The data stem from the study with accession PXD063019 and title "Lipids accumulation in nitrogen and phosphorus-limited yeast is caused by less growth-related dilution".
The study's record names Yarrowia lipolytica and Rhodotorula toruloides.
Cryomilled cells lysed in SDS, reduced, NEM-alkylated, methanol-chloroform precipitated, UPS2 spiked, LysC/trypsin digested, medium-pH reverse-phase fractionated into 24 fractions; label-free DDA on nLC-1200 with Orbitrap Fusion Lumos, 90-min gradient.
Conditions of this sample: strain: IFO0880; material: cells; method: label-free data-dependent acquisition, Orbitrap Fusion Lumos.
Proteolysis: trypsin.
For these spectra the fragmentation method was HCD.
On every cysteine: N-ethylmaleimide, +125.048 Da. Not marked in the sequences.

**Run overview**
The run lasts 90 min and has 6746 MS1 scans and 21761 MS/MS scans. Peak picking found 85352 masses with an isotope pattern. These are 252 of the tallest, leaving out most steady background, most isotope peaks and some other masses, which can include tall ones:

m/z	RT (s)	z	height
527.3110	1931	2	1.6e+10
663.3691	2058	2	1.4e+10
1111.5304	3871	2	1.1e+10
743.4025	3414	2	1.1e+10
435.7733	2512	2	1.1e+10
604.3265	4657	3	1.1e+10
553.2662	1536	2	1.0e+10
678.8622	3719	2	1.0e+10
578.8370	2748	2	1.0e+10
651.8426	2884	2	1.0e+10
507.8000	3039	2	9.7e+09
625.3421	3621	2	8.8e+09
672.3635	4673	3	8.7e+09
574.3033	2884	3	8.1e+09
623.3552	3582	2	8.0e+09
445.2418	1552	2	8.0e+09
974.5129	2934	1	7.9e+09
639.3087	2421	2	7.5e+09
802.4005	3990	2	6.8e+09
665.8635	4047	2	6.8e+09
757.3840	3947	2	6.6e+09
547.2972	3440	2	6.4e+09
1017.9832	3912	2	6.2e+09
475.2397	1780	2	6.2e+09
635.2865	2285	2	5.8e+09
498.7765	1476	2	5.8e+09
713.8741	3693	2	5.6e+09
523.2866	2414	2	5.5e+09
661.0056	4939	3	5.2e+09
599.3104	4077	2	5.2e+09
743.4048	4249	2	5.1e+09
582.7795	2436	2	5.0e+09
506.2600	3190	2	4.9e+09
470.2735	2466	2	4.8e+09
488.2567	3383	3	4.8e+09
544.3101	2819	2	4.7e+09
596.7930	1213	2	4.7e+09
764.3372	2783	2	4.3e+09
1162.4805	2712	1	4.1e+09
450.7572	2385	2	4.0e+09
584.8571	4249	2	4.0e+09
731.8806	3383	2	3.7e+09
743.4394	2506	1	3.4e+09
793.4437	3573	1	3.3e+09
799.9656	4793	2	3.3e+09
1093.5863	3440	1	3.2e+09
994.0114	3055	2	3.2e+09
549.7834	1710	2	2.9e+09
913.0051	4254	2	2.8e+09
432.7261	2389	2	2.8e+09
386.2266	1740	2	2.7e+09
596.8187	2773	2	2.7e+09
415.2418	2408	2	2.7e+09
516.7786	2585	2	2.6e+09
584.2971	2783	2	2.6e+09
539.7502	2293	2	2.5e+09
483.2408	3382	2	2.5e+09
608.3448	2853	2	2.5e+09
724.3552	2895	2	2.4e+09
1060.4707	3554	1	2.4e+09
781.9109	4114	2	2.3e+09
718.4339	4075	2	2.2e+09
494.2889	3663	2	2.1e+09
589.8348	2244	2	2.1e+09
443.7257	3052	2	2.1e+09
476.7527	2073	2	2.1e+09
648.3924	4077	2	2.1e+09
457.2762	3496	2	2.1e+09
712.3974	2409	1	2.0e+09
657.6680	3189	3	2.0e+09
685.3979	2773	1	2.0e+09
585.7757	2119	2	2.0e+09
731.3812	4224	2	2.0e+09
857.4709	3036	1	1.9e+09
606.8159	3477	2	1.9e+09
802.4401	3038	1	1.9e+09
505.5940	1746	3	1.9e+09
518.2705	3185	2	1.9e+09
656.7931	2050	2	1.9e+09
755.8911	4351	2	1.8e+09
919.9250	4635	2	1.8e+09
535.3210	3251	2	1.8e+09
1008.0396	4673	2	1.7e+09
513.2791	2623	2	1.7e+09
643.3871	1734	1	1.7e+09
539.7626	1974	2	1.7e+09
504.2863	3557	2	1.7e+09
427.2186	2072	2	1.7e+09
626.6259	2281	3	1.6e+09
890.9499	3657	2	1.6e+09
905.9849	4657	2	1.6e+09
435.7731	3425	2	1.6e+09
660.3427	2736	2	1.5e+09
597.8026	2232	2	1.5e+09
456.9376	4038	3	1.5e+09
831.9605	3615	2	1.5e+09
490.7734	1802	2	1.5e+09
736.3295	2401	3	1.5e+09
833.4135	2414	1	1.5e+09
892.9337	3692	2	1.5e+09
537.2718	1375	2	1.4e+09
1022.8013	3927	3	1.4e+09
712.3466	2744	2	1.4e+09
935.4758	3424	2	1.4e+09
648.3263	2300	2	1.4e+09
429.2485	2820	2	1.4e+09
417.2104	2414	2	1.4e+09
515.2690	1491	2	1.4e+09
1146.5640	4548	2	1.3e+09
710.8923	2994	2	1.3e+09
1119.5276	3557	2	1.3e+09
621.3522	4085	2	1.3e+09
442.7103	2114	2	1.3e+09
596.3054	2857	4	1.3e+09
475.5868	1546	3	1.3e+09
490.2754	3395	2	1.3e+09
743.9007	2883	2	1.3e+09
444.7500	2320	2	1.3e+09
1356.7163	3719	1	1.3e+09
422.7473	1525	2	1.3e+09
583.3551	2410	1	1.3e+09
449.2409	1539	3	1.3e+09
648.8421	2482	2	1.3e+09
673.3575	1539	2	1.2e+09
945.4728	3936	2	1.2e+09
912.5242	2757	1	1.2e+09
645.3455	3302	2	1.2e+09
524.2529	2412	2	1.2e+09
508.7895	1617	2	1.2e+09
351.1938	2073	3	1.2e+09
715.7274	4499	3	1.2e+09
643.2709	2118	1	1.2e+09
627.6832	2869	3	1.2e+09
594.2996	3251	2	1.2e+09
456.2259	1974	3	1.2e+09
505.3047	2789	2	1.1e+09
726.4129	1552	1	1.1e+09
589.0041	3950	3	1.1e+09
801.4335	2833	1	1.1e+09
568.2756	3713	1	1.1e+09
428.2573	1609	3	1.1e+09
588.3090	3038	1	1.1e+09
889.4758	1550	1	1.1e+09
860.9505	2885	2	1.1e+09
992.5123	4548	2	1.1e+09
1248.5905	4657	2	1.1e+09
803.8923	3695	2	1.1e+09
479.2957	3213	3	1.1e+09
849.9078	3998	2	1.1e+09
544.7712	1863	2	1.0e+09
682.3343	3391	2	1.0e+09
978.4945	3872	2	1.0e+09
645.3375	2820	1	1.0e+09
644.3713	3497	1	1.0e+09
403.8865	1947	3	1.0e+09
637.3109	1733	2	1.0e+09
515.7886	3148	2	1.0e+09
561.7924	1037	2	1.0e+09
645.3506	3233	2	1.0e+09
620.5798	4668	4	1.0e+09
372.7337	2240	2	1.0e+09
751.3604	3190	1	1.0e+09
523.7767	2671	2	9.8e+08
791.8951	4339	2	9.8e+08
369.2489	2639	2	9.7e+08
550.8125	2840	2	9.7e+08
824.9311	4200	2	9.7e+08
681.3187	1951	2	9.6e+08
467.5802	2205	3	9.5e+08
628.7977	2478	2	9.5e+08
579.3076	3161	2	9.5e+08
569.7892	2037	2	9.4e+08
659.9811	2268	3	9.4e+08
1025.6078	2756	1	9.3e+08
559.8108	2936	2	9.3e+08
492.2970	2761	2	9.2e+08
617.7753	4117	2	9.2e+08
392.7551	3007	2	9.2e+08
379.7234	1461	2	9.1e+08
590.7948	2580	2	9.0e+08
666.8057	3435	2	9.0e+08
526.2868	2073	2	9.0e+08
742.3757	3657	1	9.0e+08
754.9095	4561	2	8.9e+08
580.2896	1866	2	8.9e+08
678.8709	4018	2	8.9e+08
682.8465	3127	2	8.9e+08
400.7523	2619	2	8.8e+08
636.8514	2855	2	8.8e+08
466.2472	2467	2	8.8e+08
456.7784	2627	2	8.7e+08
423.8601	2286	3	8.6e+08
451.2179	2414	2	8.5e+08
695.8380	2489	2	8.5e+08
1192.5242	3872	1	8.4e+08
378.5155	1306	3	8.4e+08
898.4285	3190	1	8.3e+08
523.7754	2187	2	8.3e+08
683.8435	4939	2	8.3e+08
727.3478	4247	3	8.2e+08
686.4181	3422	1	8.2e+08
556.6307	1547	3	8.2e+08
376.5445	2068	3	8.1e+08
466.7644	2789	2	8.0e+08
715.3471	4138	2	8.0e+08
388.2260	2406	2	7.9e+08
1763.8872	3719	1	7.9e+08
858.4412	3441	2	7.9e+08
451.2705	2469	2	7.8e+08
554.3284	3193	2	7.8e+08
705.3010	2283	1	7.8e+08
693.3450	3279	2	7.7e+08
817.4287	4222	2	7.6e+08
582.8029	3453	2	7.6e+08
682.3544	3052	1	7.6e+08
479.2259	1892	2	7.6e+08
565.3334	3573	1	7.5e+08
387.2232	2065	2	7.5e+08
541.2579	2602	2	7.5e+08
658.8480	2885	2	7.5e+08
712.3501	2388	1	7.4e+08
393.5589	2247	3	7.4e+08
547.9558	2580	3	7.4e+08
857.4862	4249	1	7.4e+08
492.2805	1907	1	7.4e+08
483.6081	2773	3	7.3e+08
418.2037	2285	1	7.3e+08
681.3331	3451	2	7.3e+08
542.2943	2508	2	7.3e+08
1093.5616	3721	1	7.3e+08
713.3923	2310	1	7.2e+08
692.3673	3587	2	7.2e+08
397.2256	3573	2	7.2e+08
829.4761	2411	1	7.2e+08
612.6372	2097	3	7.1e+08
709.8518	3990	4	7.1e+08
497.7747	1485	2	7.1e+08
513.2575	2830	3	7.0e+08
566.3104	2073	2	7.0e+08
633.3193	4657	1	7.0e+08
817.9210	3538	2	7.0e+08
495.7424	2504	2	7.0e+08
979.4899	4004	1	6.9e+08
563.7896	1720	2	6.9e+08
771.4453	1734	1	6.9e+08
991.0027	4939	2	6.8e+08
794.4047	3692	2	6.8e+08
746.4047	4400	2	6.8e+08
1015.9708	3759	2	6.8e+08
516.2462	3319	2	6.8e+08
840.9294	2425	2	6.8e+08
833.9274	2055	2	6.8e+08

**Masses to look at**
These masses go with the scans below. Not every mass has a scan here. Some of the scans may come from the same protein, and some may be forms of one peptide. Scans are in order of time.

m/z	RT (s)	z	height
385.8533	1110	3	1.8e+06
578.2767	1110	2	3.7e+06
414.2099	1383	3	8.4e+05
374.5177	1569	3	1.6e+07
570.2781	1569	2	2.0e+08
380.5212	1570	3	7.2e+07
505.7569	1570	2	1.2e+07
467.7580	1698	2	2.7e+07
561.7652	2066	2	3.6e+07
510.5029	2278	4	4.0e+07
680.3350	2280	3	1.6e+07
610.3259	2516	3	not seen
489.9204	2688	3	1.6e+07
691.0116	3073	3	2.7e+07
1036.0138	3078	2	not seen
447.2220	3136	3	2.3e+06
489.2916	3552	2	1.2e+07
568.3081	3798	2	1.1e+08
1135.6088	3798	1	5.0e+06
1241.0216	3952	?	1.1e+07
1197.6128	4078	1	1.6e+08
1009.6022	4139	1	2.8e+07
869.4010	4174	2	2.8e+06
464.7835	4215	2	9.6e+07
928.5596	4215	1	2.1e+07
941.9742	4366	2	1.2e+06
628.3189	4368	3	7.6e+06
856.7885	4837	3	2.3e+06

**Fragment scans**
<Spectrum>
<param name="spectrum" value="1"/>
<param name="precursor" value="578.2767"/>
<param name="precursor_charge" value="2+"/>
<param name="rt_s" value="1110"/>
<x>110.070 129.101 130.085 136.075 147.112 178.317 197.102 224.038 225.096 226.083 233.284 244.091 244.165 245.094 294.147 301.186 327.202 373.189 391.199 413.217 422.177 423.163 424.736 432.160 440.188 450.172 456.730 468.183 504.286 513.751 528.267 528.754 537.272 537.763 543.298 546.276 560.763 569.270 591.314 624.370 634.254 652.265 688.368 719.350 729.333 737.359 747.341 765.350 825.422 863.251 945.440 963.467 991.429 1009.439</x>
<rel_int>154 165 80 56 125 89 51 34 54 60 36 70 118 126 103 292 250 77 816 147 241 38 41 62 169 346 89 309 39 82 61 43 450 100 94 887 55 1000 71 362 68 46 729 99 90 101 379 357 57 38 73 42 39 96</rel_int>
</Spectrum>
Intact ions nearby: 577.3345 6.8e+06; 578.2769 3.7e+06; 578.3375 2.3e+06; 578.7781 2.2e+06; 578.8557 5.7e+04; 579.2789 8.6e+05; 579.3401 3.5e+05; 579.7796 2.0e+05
Peak identities: 147.112 y1 +K; 294.147 y2 +M(ox); 391.199 y3 +P; 504.286 y4 +I; 591.314 y5 +S; 688.368 y6 +P; 825.422 y7 +H; 413.217 y7++; 456.730 y8++ +S; 513.751 y9++ +N; 244.091 b2 +EN; 468.183 b4 +SH; 652.265 b6 +PS; 765.350 b7 +I; 1009.439 b9 +PM(ox); 129.101 y1-H2O; 130.085 y1-NH3; 327.202 y3-CH4SO; 373.189 y3-H2O; 624.370 y6-CH4SO; 424.736 y8-CH4SO++; 226.083 b2-H2O; 450.172 b4-H2O; 634.254 b6-H2O; 747.341 b7-H2O; 945.440 b9-CH4SO; 991.429 b9-H2O; 440.188 a4; 737.359 a7; 546.276 parent-CH4SO++; 569.270 parent-H2O++; 197.102 int SH-CO; 225.096 int SH; 245.094 int PM(ox); 110.070 H immonium
First choice: ENSHPSIPM(ox)K
Reliability: 99%

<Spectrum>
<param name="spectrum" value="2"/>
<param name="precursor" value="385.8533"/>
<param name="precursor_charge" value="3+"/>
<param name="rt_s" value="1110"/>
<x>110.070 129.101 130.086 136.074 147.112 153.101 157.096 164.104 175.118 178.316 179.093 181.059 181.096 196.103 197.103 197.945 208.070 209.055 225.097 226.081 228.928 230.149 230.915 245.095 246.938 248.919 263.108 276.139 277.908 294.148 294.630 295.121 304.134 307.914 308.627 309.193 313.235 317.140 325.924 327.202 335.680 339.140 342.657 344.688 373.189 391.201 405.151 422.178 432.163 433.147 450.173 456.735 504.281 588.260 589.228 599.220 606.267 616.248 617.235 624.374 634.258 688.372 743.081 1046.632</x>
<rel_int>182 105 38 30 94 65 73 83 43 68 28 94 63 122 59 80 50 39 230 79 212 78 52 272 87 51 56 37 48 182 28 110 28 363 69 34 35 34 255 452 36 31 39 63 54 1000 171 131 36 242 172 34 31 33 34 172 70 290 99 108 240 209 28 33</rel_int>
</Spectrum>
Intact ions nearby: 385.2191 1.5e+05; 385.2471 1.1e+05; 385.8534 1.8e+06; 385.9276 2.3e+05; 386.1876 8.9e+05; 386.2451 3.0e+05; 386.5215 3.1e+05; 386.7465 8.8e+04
Same neutral mass as scan 1, in a different charge state and at about the same time. The peaks in common include that scan's y1, y2, y3, y4, y6 and y8++.
Peak identities: 147.112 y1 +K; 294.148 y2 +M(ox); 391.201 y3 +P; 196.103 y3++; 504.281 y4 +I; 688.372 y6 +PS; 344.688 y6++; 456.735 y8++ +SH; 129.101 y1-H2O; 130.086 y1-NH3; 230.149 y2-CH4SO; 276.139 y2-H2O; 327.202 y3-CH4SO; 373.189 y3-H2O; 164.104 y3-CH4SO++; 624.374 y6-CH4SO; 335.680 y6-H2O++; 226.081 b2-H2O; 450.173 b4-H2O; 634.258 b6-H2O; 339.140 int NSH; 110.070 H immonium
First choice: ENSHPSIPM(ox)K
Reliability: 99%

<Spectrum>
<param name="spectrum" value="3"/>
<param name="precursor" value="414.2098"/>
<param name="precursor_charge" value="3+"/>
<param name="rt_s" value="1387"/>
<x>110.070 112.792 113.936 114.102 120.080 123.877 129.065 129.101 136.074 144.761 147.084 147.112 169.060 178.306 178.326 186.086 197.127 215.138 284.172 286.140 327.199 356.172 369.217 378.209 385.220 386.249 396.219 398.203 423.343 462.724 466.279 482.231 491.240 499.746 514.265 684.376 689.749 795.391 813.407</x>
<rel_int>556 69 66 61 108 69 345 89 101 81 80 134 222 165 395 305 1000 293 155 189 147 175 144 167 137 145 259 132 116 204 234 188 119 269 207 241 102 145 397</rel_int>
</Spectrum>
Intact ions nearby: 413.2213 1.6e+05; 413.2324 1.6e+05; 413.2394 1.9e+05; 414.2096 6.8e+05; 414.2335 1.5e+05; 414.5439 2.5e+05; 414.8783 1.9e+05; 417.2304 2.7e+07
Peak identities: 147.112 y1 +K; 284.172 y2 +H; 385.220 y3 +T; 514.265 y4 +E; 684.376 y6 +GL; 813.407 y7 +E; 499.746 y9++ +GQ; 129.101 y1-H2O; 795.391 y7-H2O; 398.203 y7-H2O++; 462.724 y8-NH3++; 491.240 y9-NH3++; 215.138 a2; 110.070 H immonium
First choice: EIGQEGLETHK
Reliability: 99%

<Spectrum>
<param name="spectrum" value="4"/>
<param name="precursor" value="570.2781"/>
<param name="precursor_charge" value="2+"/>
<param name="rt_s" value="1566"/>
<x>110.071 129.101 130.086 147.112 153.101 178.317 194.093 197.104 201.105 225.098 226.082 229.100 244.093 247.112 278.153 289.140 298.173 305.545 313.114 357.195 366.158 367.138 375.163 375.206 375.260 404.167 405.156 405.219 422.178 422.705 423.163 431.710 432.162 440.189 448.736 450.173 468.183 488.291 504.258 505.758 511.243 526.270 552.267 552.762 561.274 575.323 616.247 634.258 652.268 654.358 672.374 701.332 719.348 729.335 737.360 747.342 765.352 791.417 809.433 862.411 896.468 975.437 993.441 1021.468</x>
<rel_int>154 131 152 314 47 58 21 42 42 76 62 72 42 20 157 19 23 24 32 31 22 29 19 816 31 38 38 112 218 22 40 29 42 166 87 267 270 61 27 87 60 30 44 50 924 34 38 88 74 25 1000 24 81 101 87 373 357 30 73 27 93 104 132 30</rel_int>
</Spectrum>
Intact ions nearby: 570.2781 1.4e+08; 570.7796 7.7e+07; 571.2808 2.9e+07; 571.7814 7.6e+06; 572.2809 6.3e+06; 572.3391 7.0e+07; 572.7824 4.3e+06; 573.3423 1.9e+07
Against scan 2, this peptide measures about 16.00 Da lighter. Recurring here: scan 2's y1. Shifted by that mass, divided by the ion's charge: that scan's y2 to 278.153, y3 to 375.206, y4 to 488.291, y6 to 672.374, y8++ to 448.736.
Peak identities: 147.112 y1 +K; 278.153 y2 +M; 375.206 y3 +P; 488.291 y4 +I; 575.323 y5 +S; 672.374 y6 +P; 809.433 y7 +H; 405.219 y7++; 896.468 y8 +S; 448.736 y8++; 505.758 y9++ +N; 244.093 b2 +EN; 468.183 b4 +SH; 652.268 b6 +PS; 765.352 b7 +I; 862.411 b8 +P; 431.710 b8++; 993.441 b9 +M; 129.101 y1-H2O; 130.086 y1-NH3; 357.195 y3-H2O; 654.358 y6-H2O; 791.417 y7-H2O; 226.082 b2-H2O; 313.114 b3-H2O; 450.173 b4-H2O; 634.258 b6-H2O; 747.342 b7-H2O; 422.705 b8-H2O++; 975.437 b9-H2O; 440.189 a4; 737.360 a7; 561.274 parent-H2O++; 197.104 int SH-CO; 201.105 int PM-CO; 225.098 int SH; 229.100 int PM; 526.270 int PSIPM; 110.071 H immonium
First choice: ENSHPSIPMK
Reliability: 99%

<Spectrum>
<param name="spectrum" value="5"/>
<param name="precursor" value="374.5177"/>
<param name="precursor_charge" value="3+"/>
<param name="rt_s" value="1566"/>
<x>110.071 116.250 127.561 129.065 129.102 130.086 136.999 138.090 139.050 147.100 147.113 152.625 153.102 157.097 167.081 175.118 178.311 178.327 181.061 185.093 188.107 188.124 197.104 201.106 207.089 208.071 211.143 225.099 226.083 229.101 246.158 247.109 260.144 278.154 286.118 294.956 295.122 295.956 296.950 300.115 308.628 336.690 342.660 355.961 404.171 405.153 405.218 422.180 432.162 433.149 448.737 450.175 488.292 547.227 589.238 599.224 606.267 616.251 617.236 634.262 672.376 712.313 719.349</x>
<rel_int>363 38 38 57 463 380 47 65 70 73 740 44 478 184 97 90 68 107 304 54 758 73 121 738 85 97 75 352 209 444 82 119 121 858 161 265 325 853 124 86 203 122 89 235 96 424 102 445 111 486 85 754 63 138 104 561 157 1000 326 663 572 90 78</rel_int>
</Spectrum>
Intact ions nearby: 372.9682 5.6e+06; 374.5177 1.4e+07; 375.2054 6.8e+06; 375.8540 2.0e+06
Compared with scan 4, this peptide measures about 18.01 Da lighter. Recurring here: that scan's y1, y2, y4, y6, y7++ and y8++. Moved by the same mass: that scan's b2 to 226.083, b4 to 450.175, b6 to 634.262.
Peak identities: 147.113 y1 +K; 278.154 y2 +M; 188.107 y3++ +P; 488.292 y4 +I; 672.376 y6 +PS; 336.690 y6++; 405.218 y7++ +H; 448.737 y8++ +S; 226.083 b2 +(pyro)-EN; 450.175 b4 +SH; 547.227 b5 +P; 634.262 b6 +S; 129.102 y1-H2O; 130.086 y1-NH3; 260.144 y2-H2O; 208.071 b2-H2O; 432.162 b4-H2O; 433.149 b4-NH3; 616.251 b6-H2O; 617.236 b6-NH3; 308.628 b6-H2O++; 422.180 a4; 606.267 a6; 157.097 int PS-CO; 167.081 int PS-H2O; 185.093 int PS; 197.104 int SH-CO; 201.106 int PM-CO; 207.089 int SH-H2O; 211.143 int IP; 225.099 int SH; 229.101 int PM; 110.071 H immonium
First choice: (pyro)-ENSHPSIPMK
Reliability: 75%

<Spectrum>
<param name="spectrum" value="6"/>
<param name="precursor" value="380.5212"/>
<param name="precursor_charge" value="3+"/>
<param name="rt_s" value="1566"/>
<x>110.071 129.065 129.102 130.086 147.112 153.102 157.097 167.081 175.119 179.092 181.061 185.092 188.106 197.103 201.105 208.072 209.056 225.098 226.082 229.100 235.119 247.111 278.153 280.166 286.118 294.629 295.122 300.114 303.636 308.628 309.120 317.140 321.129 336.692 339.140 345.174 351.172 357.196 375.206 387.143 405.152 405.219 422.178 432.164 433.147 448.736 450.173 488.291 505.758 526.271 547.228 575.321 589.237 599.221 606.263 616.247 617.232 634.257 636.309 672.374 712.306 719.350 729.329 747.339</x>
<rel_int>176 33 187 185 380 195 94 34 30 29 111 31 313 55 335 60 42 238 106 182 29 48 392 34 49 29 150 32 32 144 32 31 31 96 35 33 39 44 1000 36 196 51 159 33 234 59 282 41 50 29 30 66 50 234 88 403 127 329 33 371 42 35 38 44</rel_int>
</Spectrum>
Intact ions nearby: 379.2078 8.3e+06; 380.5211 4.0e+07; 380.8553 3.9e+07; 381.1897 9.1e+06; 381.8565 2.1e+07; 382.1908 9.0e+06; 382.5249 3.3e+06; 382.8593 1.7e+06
Same neutral mass as scan 4, in a different charge state and at about the same time. Recurring here: that scan's y2, y3, y4, y5, y6, y7++, y8++ and y9++.
Peak identities: 147.112 y1 +K; 278.153 y2 +M; 375.206 y3 +P; 188.106 y3++; 488.291 y4 +I; 575.321 y5 +S; 672.374 y6 +P; 336.692 y6++; 405.219 y7++ +H; 448.736 y8++ +S; 505.758 y9++ +N; 129.102 y1-H2O; 130.086 y1-NH3; 357.196 y3-H2O; 226.082 b2-H2O; 450.173 b4-H2O; 547.228 b5-H2O; 634.257 b6-H2O; 747.339 b7-H2O; 157.097 int PS-CO; 167.081 int PS-H2O; 185.092 int PS; 197.103 int SH-CO; 201.105 int PM-CO; 225.098 int SH; 229.100 int PM; 235.119 int HP; 321.129 int NSH-H2O; 339.140 int NSH; 526.271 int PSIPM; 110.071 H immonium
First choice: ENSHPSIPMK
Reliability: 99%

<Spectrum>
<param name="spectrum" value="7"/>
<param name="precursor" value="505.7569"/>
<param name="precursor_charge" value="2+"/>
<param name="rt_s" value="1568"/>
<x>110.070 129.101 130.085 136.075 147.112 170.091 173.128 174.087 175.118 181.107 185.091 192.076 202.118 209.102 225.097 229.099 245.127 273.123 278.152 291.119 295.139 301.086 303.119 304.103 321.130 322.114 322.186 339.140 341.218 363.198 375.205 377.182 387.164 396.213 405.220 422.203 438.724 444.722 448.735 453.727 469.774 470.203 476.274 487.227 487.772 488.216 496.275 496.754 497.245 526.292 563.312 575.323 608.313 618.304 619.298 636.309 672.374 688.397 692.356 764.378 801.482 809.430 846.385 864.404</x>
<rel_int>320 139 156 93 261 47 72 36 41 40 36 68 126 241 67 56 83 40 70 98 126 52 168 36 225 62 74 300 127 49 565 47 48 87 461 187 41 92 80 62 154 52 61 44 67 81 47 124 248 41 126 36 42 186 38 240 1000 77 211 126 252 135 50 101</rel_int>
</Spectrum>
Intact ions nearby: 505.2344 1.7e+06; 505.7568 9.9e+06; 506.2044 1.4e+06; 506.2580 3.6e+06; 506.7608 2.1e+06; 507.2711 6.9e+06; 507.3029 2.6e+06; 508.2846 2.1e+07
Compared with scan 4, this peptide measures about 129.04 Da lighter. The two peak together, so the shorter may have broken off the longer in the ion source. Recurring here: that scan's y1, y2, y3, y5, y6, y7, y7++ and y8++. Shifted by that mass: scan 4's b4 to 339.140 (b3 here), b7 to 636.309 (b6 here), b9 to 864.404 (b8 here).
Peak identities: 147.112 y1 +K; 278.152 y2 +M; 375.205 y3 +P; 575.323 y5 +SI; 672.374 y6 +P; 809.430 y7 +H; 405.220 y7++; 448.735 y8++ +S; 339.140 b3 +NSH; 636.309 b6 +PSI; 864.404 b8 +PM; 129.101 y1-H2O; 130.085 y1-NH3; 396.213 y7-H2O++; 321.130 b3-H2O; 322.114 b3-NH3; 618.304 b6-H2O; 846.385 b8-H2O; 174.087 a2; 608.313 a6; 496.754 parent-H2O++; 497.245 parent-NH3++; 185.091 int PS; 225.097 int SH; 229.099 int PM; 110.070 H immonium
First choice: NSHPSIPMK
Reliability: 99%

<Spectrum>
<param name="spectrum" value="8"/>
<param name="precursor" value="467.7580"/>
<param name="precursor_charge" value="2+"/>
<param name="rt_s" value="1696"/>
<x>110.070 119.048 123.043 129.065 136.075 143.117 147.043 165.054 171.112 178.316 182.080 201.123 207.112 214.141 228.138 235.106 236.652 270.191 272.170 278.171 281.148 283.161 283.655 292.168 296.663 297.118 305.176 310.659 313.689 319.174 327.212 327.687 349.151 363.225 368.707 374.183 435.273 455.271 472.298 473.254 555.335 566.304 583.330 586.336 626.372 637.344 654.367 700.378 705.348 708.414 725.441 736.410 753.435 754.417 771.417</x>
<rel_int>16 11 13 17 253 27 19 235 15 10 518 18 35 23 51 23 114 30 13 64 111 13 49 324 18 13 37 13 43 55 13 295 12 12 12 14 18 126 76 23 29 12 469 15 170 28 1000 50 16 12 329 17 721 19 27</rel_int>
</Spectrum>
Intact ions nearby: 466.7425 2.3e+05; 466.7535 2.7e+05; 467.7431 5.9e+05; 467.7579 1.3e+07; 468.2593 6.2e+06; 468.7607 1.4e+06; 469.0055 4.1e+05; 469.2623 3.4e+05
Peak identities: 182.080 y1 +Y; 281.148 y2 +V; 270.191 b2 +RI; 327.212 b3 +G; 455.271 b4 +Q; 228.138 b4++; 583.330 b5 +Q; 292.168 b5++; 654.367 b6 +A; 327.687 b6++; 753.435 b7 +V; 566.304 b5-NH3; 283.161 b5-H2O++; 283.655 b5-NH3++; 637.344 b6-NH3; 319.174 b6-NH3++; 736.410 b7-NH3; 368.707 b7-NH3++; 555.335 a5; 626.372 a6; 725.441 a7; 143.117 int IG-CO; 171.112 int IG; 136.075 Y immonium
First choice: RIGQQAVY
Reliability: 50%
Not ruled out: RLGQQAVY - 50%

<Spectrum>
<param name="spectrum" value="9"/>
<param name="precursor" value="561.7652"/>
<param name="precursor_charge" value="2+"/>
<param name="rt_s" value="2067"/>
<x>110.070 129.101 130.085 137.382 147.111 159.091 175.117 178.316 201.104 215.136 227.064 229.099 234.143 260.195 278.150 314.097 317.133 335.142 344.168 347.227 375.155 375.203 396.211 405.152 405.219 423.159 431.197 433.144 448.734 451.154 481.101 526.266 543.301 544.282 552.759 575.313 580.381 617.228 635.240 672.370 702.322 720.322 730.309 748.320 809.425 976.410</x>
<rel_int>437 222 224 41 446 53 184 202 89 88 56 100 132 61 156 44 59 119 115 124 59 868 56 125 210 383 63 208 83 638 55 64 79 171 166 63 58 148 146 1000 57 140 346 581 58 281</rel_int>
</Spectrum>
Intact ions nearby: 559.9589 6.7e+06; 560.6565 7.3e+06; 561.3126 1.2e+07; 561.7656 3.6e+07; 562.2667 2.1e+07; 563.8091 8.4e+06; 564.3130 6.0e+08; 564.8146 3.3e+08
Relative to scan 4, the neutral mass is about 17.03 Da lighter. Shared peaks include scan 4's y1, y2, y3, y5, y6, y7, y7++ and y8++. Moved by the same mass: scan 4's b2 to 227.064, b4 to 451.154, b6 to 635.240, b7 to 748.320, b9 to 976.410.
Peak identities: 147.111 y1 +K; 278.150 y2 +M; 375.203 y3 +P; 575.313 y5 +SI; 672.370 y6 +P; 809.425 y7 +H; 405.219 y7++; 448.734 y8++ +S; 227.064 b2 +EN(-nh3); 314.097 b3 +S; 451.154 b4 +H; 635.240 b6 +PS; 748.320 b7 +I; 976.410 b9 +PM; 129.101 y1-H2O; 130.085 y1-NH3; 396.211 y7-H2O++; 433.144 b4-H2O; 617.228 b6-H2O; 730.309 b7-H2O; 423.159 a4; 720.322 a7; 552.759 parent-H2O++; 201.104 int PM-CO; 229.099 int PM; 526.266 int PSIPM; 110.070 H immonium
First choice: EN(-nh3)SHPSIPMK
Reliability: 75%

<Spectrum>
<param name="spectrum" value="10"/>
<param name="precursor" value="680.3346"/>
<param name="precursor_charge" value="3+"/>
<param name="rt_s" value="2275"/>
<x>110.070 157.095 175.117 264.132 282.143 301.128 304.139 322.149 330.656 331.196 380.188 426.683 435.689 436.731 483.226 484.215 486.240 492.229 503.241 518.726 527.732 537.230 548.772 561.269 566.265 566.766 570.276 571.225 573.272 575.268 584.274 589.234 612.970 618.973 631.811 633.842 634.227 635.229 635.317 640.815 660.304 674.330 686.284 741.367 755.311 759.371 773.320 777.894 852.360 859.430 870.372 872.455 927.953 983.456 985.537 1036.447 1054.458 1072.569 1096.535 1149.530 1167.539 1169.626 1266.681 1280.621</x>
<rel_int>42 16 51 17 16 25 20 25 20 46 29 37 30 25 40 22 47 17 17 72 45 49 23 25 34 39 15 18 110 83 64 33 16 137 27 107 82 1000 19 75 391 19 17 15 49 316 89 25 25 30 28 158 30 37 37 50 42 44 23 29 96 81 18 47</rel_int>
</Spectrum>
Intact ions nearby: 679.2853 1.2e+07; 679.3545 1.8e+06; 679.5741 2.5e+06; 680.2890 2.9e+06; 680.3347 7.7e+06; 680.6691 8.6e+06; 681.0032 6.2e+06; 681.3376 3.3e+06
Peak identities: 175.117 y1 +R; 486.240 y4 +SSH; 573.272 y5 +S; 660.304 y6 +S; 330.656 y6++; 759.371 y7 +V; 380.188 y7++; 872.455 y8 +L; 436.731 y8++; 985.537 y9 +L; 1072.569 y10 +S; 1169.626 y11 +P; 1266.681 y12 +P; 633.842 y12++; 777.894 y15++ +SNS; 859.430 y16++ +Y; 927.953 y17++ +H; 618.973 y17+++; 322.149 b3 +SPH; 686.284 b6 +YSN; 773.320 b7 +S; 870.372 b8 +P; 435.689 b8++; 484.215 b9++ +P; 1054.458 b10 +S; 527.732 b10++; 1167.539 b11 +L; 584.274 b11++; 1280.621 b12 +L; 640.815 b12++; 741.367 y7-H2O; 304.139 b3-H2O; 755.311 b7-H2O; 852.360 b8-H2O; 426.683 b8-H2O++; 1036.447 b10-H2O; 518.726 b10-H2O++; 1149.530 b11-H2O; 575.268 b11-H2O++; 631.811 b12-H2O++; 157.095 a2; 674.330 parent-H2O+++; 264.132 int SPP-H2O; 282.143 int SPP; 301.128 int HY; 110.070 H immonium
First choice: SPHYSNSPPSLLVSSSSHR
Reliability: 99%

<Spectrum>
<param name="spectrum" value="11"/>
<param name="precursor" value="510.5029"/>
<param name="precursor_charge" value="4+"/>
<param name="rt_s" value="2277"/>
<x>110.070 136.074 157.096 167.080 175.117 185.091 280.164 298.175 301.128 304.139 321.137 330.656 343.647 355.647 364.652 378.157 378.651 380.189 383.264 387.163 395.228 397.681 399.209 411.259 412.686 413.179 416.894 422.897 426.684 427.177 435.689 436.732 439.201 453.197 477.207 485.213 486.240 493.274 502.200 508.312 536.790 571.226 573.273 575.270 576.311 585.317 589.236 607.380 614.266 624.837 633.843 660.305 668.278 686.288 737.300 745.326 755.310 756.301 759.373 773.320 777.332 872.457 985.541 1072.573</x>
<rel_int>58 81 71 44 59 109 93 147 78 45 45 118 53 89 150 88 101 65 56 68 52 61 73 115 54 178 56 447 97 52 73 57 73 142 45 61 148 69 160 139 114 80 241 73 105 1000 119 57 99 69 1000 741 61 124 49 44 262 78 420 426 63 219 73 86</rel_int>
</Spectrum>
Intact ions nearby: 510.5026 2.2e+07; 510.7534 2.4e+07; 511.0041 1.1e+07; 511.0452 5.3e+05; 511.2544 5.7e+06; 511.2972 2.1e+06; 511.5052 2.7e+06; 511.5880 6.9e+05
The same neutral mass as scan 10, in a different charge state and at about the same time. Recurring here: scan 10's y6++, y7, y7++, y8, y8++, y9, y10 and y12++.
Peak identities: 175.117 y1 +R; 399.209 y3 +SH; 486.240 y4 +S; 573.273 y5 +S; 660.305 y6 +S; 330.656 y6++; 759.373 y7 +V; 380.189 y7++; 872.457 y8 +L; 436.732 y8++; 985.541 y9 +L; 493.274 y9++; 1072.573 y10 +S; 536.790 y10++; 585.317 y11++ +P; 633.843 y12++ +P; 422.897 y12+++; 185.091 b2 +SP; 485.213 b4 +HY; 686.288 b6 +SN; 343.647 b6++; 773.320 b7 +S; 387.163 b7++; 435.689 b8++ +P; 576.311 y11-H2O++; 624.837 y12-H2O++; 167.080 b2-H2O; 304.139 b3-H2O; 668.278 b6-H2O; 755.310 b7-H2O; 378.157 b7-H2O++; 378.651 b7-NH3++; 426.684 b8-H2O++; 427.177 b8-NH3++; 575.270 b11-H2O++; 157.096 a2; 745.326 a7; 280.164 int PSL-H2O; 298.175 int PSL; 301.128 int HY; 395.228 int PPSL; 411.259 int PSLL; 502.200 int HYSN; 508.312 int PPSLL; 607.380 int PPSLLV; 110.070 H immonium; 136.074 Y immonium
First choice: SPHYSNSPPSLLVSSSSHR
Reliability: 99%

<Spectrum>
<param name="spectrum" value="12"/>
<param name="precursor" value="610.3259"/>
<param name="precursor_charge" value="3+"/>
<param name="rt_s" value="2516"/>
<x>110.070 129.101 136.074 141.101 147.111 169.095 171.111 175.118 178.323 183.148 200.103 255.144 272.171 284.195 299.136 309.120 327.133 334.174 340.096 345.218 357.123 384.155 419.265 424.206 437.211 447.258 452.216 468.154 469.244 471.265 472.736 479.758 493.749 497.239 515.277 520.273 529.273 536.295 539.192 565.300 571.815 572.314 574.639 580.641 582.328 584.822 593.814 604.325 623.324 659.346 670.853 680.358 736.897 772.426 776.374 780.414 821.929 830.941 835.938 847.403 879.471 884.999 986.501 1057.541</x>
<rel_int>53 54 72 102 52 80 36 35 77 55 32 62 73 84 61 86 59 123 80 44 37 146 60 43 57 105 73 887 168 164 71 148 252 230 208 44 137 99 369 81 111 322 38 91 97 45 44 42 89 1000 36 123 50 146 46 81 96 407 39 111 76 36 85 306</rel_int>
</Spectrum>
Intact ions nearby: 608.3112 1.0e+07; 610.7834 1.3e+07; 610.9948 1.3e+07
Peak identities: 175.118 y1 +R; 272.171 y2 +P; 471.265 y4 +AQ; 572.314 y5 +T; 659.346 y6 +S; 772.426 y7 +L; 680.358 y12++; 736.897 y13++ +L; 780.414 y14++ +S; 830.941 y15++ +T; 879.471 y16++ +P; 169.095 b2 +AP; 623.324 b6; 847.403 b8 +SH; 424.206 b8++; 472.736 b9++ +P; 1057.541 b10 +L; 529.273 b10++; 255.144 y2-NH3; 821.929 y15-H2O++; 520.273 b10-H2O++; 670.853 b13-H2O++; 141.101 a2; 604.325 parent-H2O+++; 200.103 int AQ; 110.070 H immonium
First choice: APTSLH(ox)SHPLLSTAQPR
Reliability: 45%
Not ruled out: APTSLHSH(ox)PLLSTAQPR - 30%

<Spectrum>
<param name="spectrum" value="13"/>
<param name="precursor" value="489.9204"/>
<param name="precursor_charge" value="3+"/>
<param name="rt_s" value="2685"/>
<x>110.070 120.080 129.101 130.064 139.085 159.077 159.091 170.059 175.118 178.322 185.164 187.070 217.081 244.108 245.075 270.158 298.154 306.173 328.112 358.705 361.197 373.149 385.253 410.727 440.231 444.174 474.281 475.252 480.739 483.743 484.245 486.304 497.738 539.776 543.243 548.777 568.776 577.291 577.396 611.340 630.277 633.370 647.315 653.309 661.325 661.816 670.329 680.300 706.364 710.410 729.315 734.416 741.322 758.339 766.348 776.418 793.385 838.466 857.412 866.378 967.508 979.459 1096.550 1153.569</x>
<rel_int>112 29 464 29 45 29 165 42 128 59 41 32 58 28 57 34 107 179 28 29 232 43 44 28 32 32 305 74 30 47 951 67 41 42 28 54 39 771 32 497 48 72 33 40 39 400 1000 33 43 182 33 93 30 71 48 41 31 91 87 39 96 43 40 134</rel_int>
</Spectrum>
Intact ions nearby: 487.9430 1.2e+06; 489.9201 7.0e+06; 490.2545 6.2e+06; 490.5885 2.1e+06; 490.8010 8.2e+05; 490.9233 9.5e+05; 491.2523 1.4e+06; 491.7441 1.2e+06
Peak identities: 175.118 y1 +R; 361.197 y2 +W; 474.281 y3 +I; 611.340 y4 +H; 306.173 y4++; 710.410 y5 +V; 838.466 y6 +Q; 967.508 y7 +E; 1096.550 y8 +E; 548.777 y8++; 1153.569 y9 +G; 577.291 y9++; 670.329 y10++ +W; 758.339 b6; 857.412 b7 +V; 497.738 b8++ +H; 647.315 b10++ +IW; 475.252 y7-H2O++; 539.776 y8-H2O++; 568.776 y9-NH3++; 661.325 y10-H2O++; 661.816 y10-NH3++; 298.154 b2-NH3; 741.322 b6-NH3; 484.245 parent-NH3+++; 159.077 int GE-CO; 187.070 int GE; 244.108 int WG; 373.149 int WGE; 444.174 int GEEQ; 110.070 H immonium; 159.091 W immonium
First choice: KWGEEQVHIWR
Reliability: 99%

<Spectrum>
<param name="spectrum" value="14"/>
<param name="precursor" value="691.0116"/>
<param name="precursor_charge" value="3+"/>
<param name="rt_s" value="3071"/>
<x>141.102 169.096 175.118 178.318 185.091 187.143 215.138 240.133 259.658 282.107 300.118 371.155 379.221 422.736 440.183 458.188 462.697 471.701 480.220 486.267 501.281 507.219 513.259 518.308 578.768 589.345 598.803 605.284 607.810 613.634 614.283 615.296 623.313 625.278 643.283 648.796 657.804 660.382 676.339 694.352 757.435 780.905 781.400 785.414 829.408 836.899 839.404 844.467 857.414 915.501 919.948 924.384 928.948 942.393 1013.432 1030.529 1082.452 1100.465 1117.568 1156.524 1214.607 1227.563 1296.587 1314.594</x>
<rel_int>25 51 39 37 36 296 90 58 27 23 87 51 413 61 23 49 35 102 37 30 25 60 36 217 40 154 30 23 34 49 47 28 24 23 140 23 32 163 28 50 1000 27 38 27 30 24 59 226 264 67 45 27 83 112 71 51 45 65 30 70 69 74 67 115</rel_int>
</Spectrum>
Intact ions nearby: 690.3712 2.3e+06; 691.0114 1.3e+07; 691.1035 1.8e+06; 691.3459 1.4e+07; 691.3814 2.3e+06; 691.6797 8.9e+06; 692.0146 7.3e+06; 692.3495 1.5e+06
Peak identities: 175.118 y1 +R; 518.308 y4 +PFV; 259.658 y4++; 589.345 y5 +A; 660.382 y6 +A; 757.435 y7 +P; 379.221 y7++; 844.467 y8 +S; 422.736 y8++; 915.501 y9 +A; 1030.529 y10 +D; 1117.568 y11 +S; 1214.607 y12 +P; 607.810 y12++; 836.899 y16++; 928.948 y18++ +PS; 215.138 b2 +TL; 623.313 b6; 694.352 b7 +A; 857.414 b8 +Y; 1156.524 b11 +PSD; 578.768 b11++; 1227.563 b12 +A; 614.283 b12++; 1314.594 b13 +S; 657.804 b13++; 501.281 y4-NH3; 598.803 y12-H2O++; 919.948 y18-H2O++; 676.339 b7-H2O; 839.404 b8-H2O; 605.284 b12-H2O++; 1296.587 b13-H2O; 648.796 b13-H2O++; 187.143 a2; 141.102 int PA-CO; 169.096 int PA; 185.091 int PS; 240.133 int PAA; 282.107 int PSD-H2O; 300.118 int PSD; 371.155 int PSDA; 458.188 int PSDAS; 480.220 int PSHSA; 643.283 int PSHSAY
First choice: TLPSHSAYPSDASPAAPFVR
Reliability: 99%

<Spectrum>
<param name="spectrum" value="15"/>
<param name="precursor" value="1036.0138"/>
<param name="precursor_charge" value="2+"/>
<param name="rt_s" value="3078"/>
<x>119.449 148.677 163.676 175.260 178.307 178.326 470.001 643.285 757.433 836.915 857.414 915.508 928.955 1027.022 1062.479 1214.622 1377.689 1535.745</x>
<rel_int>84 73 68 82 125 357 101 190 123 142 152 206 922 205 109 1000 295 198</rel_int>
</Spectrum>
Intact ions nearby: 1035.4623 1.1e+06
Same neutral mass as scan 14, in a different charge state and at about the same time. The peaks in common include scan 14's b8, y7, y9, y12, y16++ and y18++.
Peak identities: 757.433 y7; 915.508 y9 +AS; 1214.622 y12 +PSD; 1377.689 y13 +Y; 1535.745 y15 +SA; 836.915 y16++ +H; 928.955 y18++ +PS; 857.414 b8; 1027.022 parent-H2O++; 643.285 int PSHSAY
First choice: TLPSHSAYPSDASPAAPFVR
Reliability: 90%

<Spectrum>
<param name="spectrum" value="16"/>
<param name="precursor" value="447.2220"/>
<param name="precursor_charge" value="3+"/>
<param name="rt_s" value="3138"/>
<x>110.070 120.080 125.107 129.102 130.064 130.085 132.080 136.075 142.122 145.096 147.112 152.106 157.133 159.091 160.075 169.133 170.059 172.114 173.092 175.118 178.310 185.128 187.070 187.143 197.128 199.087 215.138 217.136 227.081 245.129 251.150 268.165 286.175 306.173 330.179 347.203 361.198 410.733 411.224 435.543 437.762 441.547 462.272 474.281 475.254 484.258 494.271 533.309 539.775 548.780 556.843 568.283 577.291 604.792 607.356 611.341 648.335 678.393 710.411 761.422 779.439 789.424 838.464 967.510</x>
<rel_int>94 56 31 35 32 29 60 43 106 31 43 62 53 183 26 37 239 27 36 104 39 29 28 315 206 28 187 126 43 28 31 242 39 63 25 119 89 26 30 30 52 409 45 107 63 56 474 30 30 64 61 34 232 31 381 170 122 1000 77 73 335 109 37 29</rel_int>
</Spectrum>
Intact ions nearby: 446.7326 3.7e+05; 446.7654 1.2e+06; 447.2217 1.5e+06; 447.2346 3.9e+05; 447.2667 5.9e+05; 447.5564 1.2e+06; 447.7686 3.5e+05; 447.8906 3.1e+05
Against scan 13, the neutral mass is about 128.10 Da lighter. The peaks in common include scan 13's y3, y4, y4++, y5, y6, y7, y8++ and y9++.
Peak identities: 175.118 y1 +R; 361.198 y2 +W; 474.281 y3 +I; 611.341 y4 +H; 306.173 y4++; 710.411 y5 +V; 838.464 y6 +Q; 967.510 y7 +E; 484.258 y7++; 548.780 y8++ +E; 577.291 y9++ +G; 411.224 y6-NH3++; 475.254 y7-H2O++; 539.775 y8-H2O++; 568.283 y9-H2O++; 441.547 parent-NH3+++; 110.070 H immonium; 159.091 W immonium
First choice: WGEEQVHIWR
Reliability: 99%
Probably co-isolated: LTALFTAR, 2+, precursor 446.77. Ions: 215.138 b2; 286.175 b3; 347.203 y3; 494.271 y4; 607.356 y5; 678.393 y6; 779.439 y7

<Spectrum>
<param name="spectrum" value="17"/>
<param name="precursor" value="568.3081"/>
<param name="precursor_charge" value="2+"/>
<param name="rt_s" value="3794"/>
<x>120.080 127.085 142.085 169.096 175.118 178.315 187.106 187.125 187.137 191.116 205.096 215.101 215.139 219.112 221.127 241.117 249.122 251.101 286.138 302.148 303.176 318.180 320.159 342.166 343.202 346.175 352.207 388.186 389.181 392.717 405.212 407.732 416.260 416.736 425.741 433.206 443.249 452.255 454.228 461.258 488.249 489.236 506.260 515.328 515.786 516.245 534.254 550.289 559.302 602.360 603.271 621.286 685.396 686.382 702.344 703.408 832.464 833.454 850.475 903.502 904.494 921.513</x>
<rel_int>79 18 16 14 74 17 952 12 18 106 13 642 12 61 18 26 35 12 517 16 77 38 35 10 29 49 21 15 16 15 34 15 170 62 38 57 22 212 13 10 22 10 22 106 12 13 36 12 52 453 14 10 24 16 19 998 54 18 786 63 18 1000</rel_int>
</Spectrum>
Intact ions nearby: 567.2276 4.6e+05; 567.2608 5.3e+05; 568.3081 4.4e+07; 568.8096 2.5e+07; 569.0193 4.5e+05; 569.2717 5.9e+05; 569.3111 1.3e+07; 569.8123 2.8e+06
Peak identities: 175.118 y1 +R; 303.176 y2 +Q; 416.260 y3 +L; 515.328 y4 +V; 602.360 y5 +S; 703.408 y6 +T; 352.207 y6++; 850.475 y7 +F; 425.741 y7++; 921.513 y8 +A; 461.258 y8++; 215.101 b2 +DV; 286.138 b3 +A; 433.206 b4 +F; 534.254 b5 +T; 621.286 b6 +S; 685.396 y6-H2O; 686.382 y6-NH3; 343.202 y6-H2O++; 832.464 y7-H2O; 416.736 y7-H2O++; 903.502 y8-H2O; 904.494 y8-NH3; 452.255 y8-H2O++; 516.245 b5-H2O; 603.271 b6-H2O; 702.344 b7-H2O; 187.106 a2; 405.212 a4; 506.260 a5; 559.302 parent-H2O++; 191.116 int AF-CO; 219.112 int AF; 221.127 int FT-CO; 249.122 int FT; 302.148 int AFT-H2O; 318.180 int VAF; 320.159 int AFT; 120.080 F immonium
First choice: DVAFTSVLQR
Reliability: 99%

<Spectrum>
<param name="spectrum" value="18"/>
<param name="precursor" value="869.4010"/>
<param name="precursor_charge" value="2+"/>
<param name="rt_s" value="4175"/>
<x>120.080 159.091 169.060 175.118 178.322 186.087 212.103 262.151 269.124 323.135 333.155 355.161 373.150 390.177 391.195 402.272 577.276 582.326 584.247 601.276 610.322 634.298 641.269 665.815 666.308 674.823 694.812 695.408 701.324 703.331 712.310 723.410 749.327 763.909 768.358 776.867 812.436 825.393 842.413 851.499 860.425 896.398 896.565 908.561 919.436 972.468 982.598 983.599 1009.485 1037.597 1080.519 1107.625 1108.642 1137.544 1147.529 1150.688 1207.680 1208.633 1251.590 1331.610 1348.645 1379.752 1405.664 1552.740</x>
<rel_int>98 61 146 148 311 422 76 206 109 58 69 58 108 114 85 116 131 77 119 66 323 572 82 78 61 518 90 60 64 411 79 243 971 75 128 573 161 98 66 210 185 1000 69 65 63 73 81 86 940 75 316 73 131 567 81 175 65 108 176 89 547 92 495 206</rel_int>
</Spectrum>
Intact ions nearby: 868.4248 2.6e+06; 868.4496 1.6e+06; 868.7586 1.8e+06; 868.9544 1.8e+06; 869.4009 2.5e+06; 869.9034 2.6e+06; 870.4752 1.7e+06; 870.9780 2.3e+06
Peak identities: 175.118 y1 +R; 262.151 y2 +S; 391.195 y3 +E; 577.276 y4 +W; 634.298 y5 +G; 749.327 y6 +D; 896.398 y7 +F; 1009.485 y8 +L; 1080.519 y9 +A; 1137.544 y10 +G; 1251.590 y11 +N; 1348.645 y12 +P; 674.823 y12++; 1405.664 y13 +G; 703.331 y13++; 1552.740 y14 +F; 776.867 y14++; 186.087 b2 +GQ; 333.155 b3 +F; 390.177 b4 +G; 601.276 b6 +PN; 842.413 b9 +GAL; 1331.610 y12-NH3; 665.815 y12-H2O++; 666.308 y12-NH3++; 694.812 y13-NH3++; 768.358 y14-NH3++; 169.060 b2-NH3; 373.150 b4-NH3; 584.247 b6-NH3; 641.269 b7-NH3; 712.310 b8-NH3; 825.393 b9-NH3; 972.468 b10-NH3; 212.103 int PN; 269.124 int GPN; 120.080 F immonium; 159.091 W immonium
First choice: GQFGPNGALFDGWESR
Reliability: 99%

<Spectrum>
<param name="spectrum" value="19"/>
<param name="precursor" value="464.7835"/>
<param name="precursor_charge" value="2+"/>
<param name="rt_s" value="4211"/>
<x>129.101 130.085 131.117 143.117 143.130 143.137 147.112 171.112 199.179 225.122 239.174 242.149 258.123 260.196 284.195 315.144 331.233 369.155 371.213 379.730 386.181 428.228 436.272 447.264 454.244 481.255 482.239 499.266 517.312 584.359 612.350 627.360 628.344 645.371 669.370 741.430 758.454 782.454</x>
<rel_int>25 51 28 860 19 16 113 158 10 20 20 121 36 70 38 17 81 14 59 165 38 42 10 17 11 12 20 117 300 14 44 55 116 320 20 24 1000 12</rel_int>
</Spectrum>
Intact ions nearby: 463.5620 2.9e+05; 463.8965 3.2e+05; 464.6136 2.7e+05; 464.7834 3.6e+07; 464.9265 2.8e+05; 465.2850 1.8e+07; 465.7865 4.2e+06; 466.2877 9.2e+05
Peak identities: 147.112 y1 +K; 260.196 y2 +I; 331.233 y3 +A; 517.312 y4 +W; 645.371 y5 +Q; 758.454 y6 +L; 379.730 y6++; 436.272 y7++ +I; 171.112 b2 +GI; 284.195 b3 +L; 669.370 b6 +QWA; 782.454 b7 +I; 129.101 y1-H2O; 130.085 y1-NH3; 628.344 y5-NH3; 741.430 y6-NH3; 371.213 y6-NH3++; 143.117 a2; 242.149 int LQ; 258.123 int WA; 315.144 int QW; 386.181 int QWA; 428.228 int LQW; 499.266 int LQWA
First choice: GILQWAIK
Reliability: 99%

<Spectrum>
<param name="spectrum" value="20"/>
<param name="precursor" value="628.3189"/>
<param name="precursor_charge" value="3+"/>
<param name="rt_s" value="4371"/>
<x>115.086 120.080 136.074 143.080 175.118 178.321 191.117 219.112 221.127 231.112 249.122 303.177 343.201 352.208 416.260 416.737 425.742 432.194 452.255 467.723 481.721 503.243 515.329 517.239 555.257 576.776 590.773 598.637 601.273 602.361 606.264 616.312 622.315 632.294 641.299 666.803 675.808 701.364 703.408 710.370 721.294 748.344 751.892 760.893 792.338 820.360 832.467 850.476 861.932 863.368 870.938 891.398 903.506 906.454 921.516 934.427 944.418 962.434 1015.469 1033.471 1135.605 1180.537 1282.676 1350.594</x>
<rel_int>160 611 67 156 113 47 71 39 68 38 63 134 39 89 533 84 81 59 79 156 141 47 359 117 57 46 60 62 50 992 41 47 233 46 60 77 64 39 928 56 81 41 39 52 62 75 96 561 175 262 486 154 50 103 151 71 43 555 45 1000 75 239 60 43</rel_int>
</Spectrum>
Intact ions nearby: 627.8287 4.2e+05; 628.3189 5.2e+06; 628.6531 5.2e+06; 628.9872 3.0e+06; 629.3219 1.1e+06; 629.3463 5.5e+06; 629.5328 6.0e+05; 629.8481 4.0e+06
Against scan 17, this peptide measures about 747.33 Da heavier. Recurring here: that scan's y3, y4, y5, y6, y6++, y7, y7++ and y8. Shifted by that mass: scan 17's b2 to 962.434 (b9 here), b3 to 1033.471 (b10 here), b4 to 1180.537 (b11 here).
Peak identities: 175.118 y1 +R; 303.177 y2 +Q; 416.260 y3 +L; 515.329 y4 +V; 602.361 y5 +S; 703.408 y6 +T; 352.208 y6++; 850.476 y7 +F; 425.742 y7++; 921.516 y8 +A; 1135.605 y10 +DV; 1282.676 y11 +F; 710.370 y12++ +H; 760.893 y13++ +T; 870.938 y15++ +GY; 906.454 y16++ +A; 143.080 b2 +AA; 601.273 b6; 748.344 b7 +F; 863.368 b8 +D; 962.434 b9 +V; 481.721 b9++; 1033.471 b10 +A; 517.239 b10++; 1180.537 b11 +F; 590.773 b11++; 641.299 b12++ +T; 343.201 y6-H2O++; 832.467 y7-H2O; 416.737 y7-H2O++; 903.506 y8-H2O; 452.255 y8-H2O++; 701.364 y12-H2O++; 751.892 y13-H2O++; 861.932 y15-H2O++; 944.418 b9-H2O; 1015.469 b10-H2O; 632.294 b12-H2O++; 675.808 b13-H2O++; 115.086 a2; 622.315 parent-H2O+++; 191.117 int AF-CO; 219.112 int AF; 221.127 int FT-CO; 231.112 int FT-H2O; 249.122 int FT; 120.080 F immonium; 136.074 Y immonium
First choice: AAGYTHFDVAFTSVLQR
Reliability: 99%

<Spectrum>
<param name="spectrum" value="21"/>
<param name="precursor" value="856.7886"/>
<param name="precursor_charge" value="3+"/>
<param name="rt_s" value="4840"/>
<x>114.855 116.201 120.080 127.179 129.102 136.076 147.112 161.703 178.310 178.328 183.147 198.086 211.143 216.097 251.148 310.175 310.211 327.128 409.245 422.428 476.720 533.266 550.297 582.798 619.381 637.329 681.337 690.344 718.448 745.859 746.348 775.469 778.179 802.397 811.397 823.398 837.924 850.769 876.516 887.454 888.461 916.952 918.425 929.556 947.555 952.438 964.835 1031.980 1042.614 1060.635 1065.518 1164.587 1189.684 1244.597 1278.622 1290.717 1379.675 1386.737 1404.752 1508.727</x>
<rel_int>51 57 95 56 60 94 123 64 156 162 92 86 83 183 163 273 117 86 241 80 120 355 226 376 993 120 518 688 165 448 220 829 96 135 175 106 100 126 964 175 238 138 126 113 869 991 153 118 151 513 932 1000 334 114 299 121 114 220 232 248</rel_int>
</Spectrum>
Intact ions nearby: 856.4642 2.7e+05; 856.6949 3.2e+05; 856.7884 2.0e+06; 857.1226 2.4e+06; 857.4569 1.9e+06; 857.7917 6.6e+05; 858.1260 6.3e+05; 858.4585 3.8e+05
Peak identities: 147.112 y1 +K; 310.175 y2 +Y; 409.245 y3 +V; 619.381 y5 +PI; 718.448 y6 +V; 775.469 y7 +G; 876.516 y8 +T; 947.555 y9 +A; 1060.635 y10 +L; 1189.684 y11 +E; 1290.717 y12 +T; 1404.752 y13 +N; 251.148 b2 +HL; 550.297 b5 +EGL; 637.329 b6 +S; 823.398 b8 +GE; 952.438 b9 +E; 476.720 b9++; 1065.518 b10 +I; 533.266 b10++; 1164.587 b11 +V; 582.798 b11++; 1278.622 b12 +N; 1379.675 b13 +T; 690.344 b13++; 1508.727 b14 +E; 811.397 b15++ +L; 129.102 y1-H2O; 929.556 y9-H2O; 1042.614 y10-H2O; 681.337 b13-H2O++; 745.859 b14-H2O++; 746.348 b14-NH3++; 802.397 b15-H2O++; 837.924 b16-H2O++; 916.952 b18-H2O++; 183.147 int PI-CO; 198.086 int NT-H2O; 211.143 int PI; 216.097 int NT; 310.211 int VPI; 136.076 Y immonium
First choice: HLEGLSGEEIVNTELATGVPIVYK
Reliability: 99%

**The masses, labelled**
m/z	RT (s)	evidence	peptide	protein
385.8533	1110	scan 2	ENSHPSIPM(ox)K	thymidylate synthase (A0A0K3CQB4)
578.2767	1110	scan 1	ENSHPSIPM(ox)K	thymidylate synthase (A0A0K3CQB4)
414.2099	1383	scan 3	EIGQEGLETHK	Phosphoglycerate mutase (A0A0K3CRQ8)
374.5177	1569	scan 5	(pyro)-ENSHPSIPMK (uncertain)	thymidylate synthase (A0A0K3CQB4), if the peptide is right
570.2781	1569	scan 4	ENSHPSIPMK	thymidylate synthase (A0A0K3CQB4)
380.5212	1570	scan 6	ENSHPSIPMK	thymidylate synthase (A0A0K3CQB4)
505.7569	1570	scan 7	NSHPSIPMK	thymidylate synthase (A0A0K3CQB4)
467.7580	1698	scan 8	RIGQQAVY (I or L uncertain)	Cytochrome b-c1 complex subunit 8 (A0A511KPZ1)
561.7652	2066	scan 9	EN(-nh3)SHPSIPMK (uncertain)	thymidylate synthase (A0A0K3CQB4), if the peptide is right
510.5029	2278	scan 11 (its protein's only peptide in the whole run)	SPHYSNSPPSLLVSSSSHR	Prokaryotic-type class I peptide chain release factors domain-containing protein (A0A0K3CBC7) (rests on one peptide)
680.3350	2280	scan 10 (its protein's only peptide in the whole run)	SPHYSNSPPSLLVSSSSHR	Prokaryotic-type class I peptide chain release factors domain-containing protein (A0A0K3CBC7) (rests on one peptide)
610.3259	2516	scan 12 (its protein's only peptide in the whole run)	APTSLH(ox)SHPLLSTAQPR (only a guess)	Ribosome biogenesis protein NOP53 (A0A511K6M2), if the peptide is right (rests on one peptide)
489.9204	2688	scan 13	KWGEEQVHIWR	Phosphoglycerate mutase (A0A0K3CRQ8)
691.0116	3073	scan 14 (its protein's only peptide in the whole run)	TLPSHSAYPSDASPAAPFVR	BY PROTMAP: gi|472580548|gb|EMS18340.1| mitochondrial carrier protein [Rhodosporidium toruloides NP11] gi|647401884|emb|CDR48239.1| RHTO0S16e04258g1_1 [Rhodosporidium toruloides] (A0A0K3CMX3) (rests on one peptide)
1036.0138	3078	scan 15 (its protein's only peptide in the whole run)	TLPSHSAYPSDASPAAPFVR	BY PROTMAP: gi|472580548|gb|EMS18340.1| mitochondrial carrier protein [Rhodosporidium toruloides NP11] gi|647401884|emb|CDR48239.1| RHTO0S16e04258g1_1 [Rhodosporidium toruloides] (A0A0K3CMX3) (rests on one peptide)
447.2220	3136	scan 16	WGEEQVHIWR	Phosphoglycerate mutase (A0A0K3CRQ8)
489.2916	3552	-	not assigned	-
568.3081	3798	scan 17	DVAFTSVLQR	Phosphoglycerate mutase (A0A0K3CRQ8)
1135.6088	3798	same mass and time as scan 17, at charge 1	DVAFTSVLQR	Phosphoglycerate mutase (A0A0K3CRQ8)
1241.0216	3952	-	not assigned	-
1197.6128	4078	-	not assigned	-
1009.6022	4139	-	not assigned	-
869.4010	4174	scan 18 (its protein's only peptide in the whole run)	GQFGPNGALFDGWESR	RHTO0S10e04544g1_1 (A0A061B6P9) (rests on one peptide)
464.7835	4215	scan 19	GILQWAIK	Cytochrome b-c1 complex subunit 8 (A0A511KPZ1)
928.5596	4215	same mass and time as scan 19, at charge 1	GILQWAIK	Cytochrome b-c1 complex subunit 8 (A0A511KPZ1)
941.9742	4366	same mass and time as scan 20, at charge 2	AAGYTHFDVAFTSVLQR	Phosphoglycerate mutase (A0A0K3CRQ8)
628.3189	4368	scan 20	AAGYTHFDVAFTSVLQR	Phosphoglycerate mutase (A0A0K3CRQ8)
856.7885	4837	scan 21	HLEGLSGEEIVNTELATGVPIVYK	Phosphoglycerate mutase (A0A0K3CRQ8)

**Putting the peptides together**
- Scans 1, 2, 4, 6 and 7: 2 peptides of thymidylate synthase (FGENESH: predicted gene_14.81, A0A0K3CQB4). These scans cover residues 312-321 of its 324 residues. Scans 5 and 9 may belong here too.
- Scans 3, 13, 16, 17, 20 and 21: 6 peptides of Phosphoglycerate mutase (FGENESH: predicted gene_11.198, A0A0K3CRQ8). These scans cover residues 50-66, 77-87, 110-120 and 173-196 of its 214 residues.
- Scans 8 and 19: 2 peptides of Cytochrome b-c1 complex subunit 8 (Rt10032_c21g6447, A0A511KPZ1). These scans cover residues 59-66 and 76-83 of its 100 residues.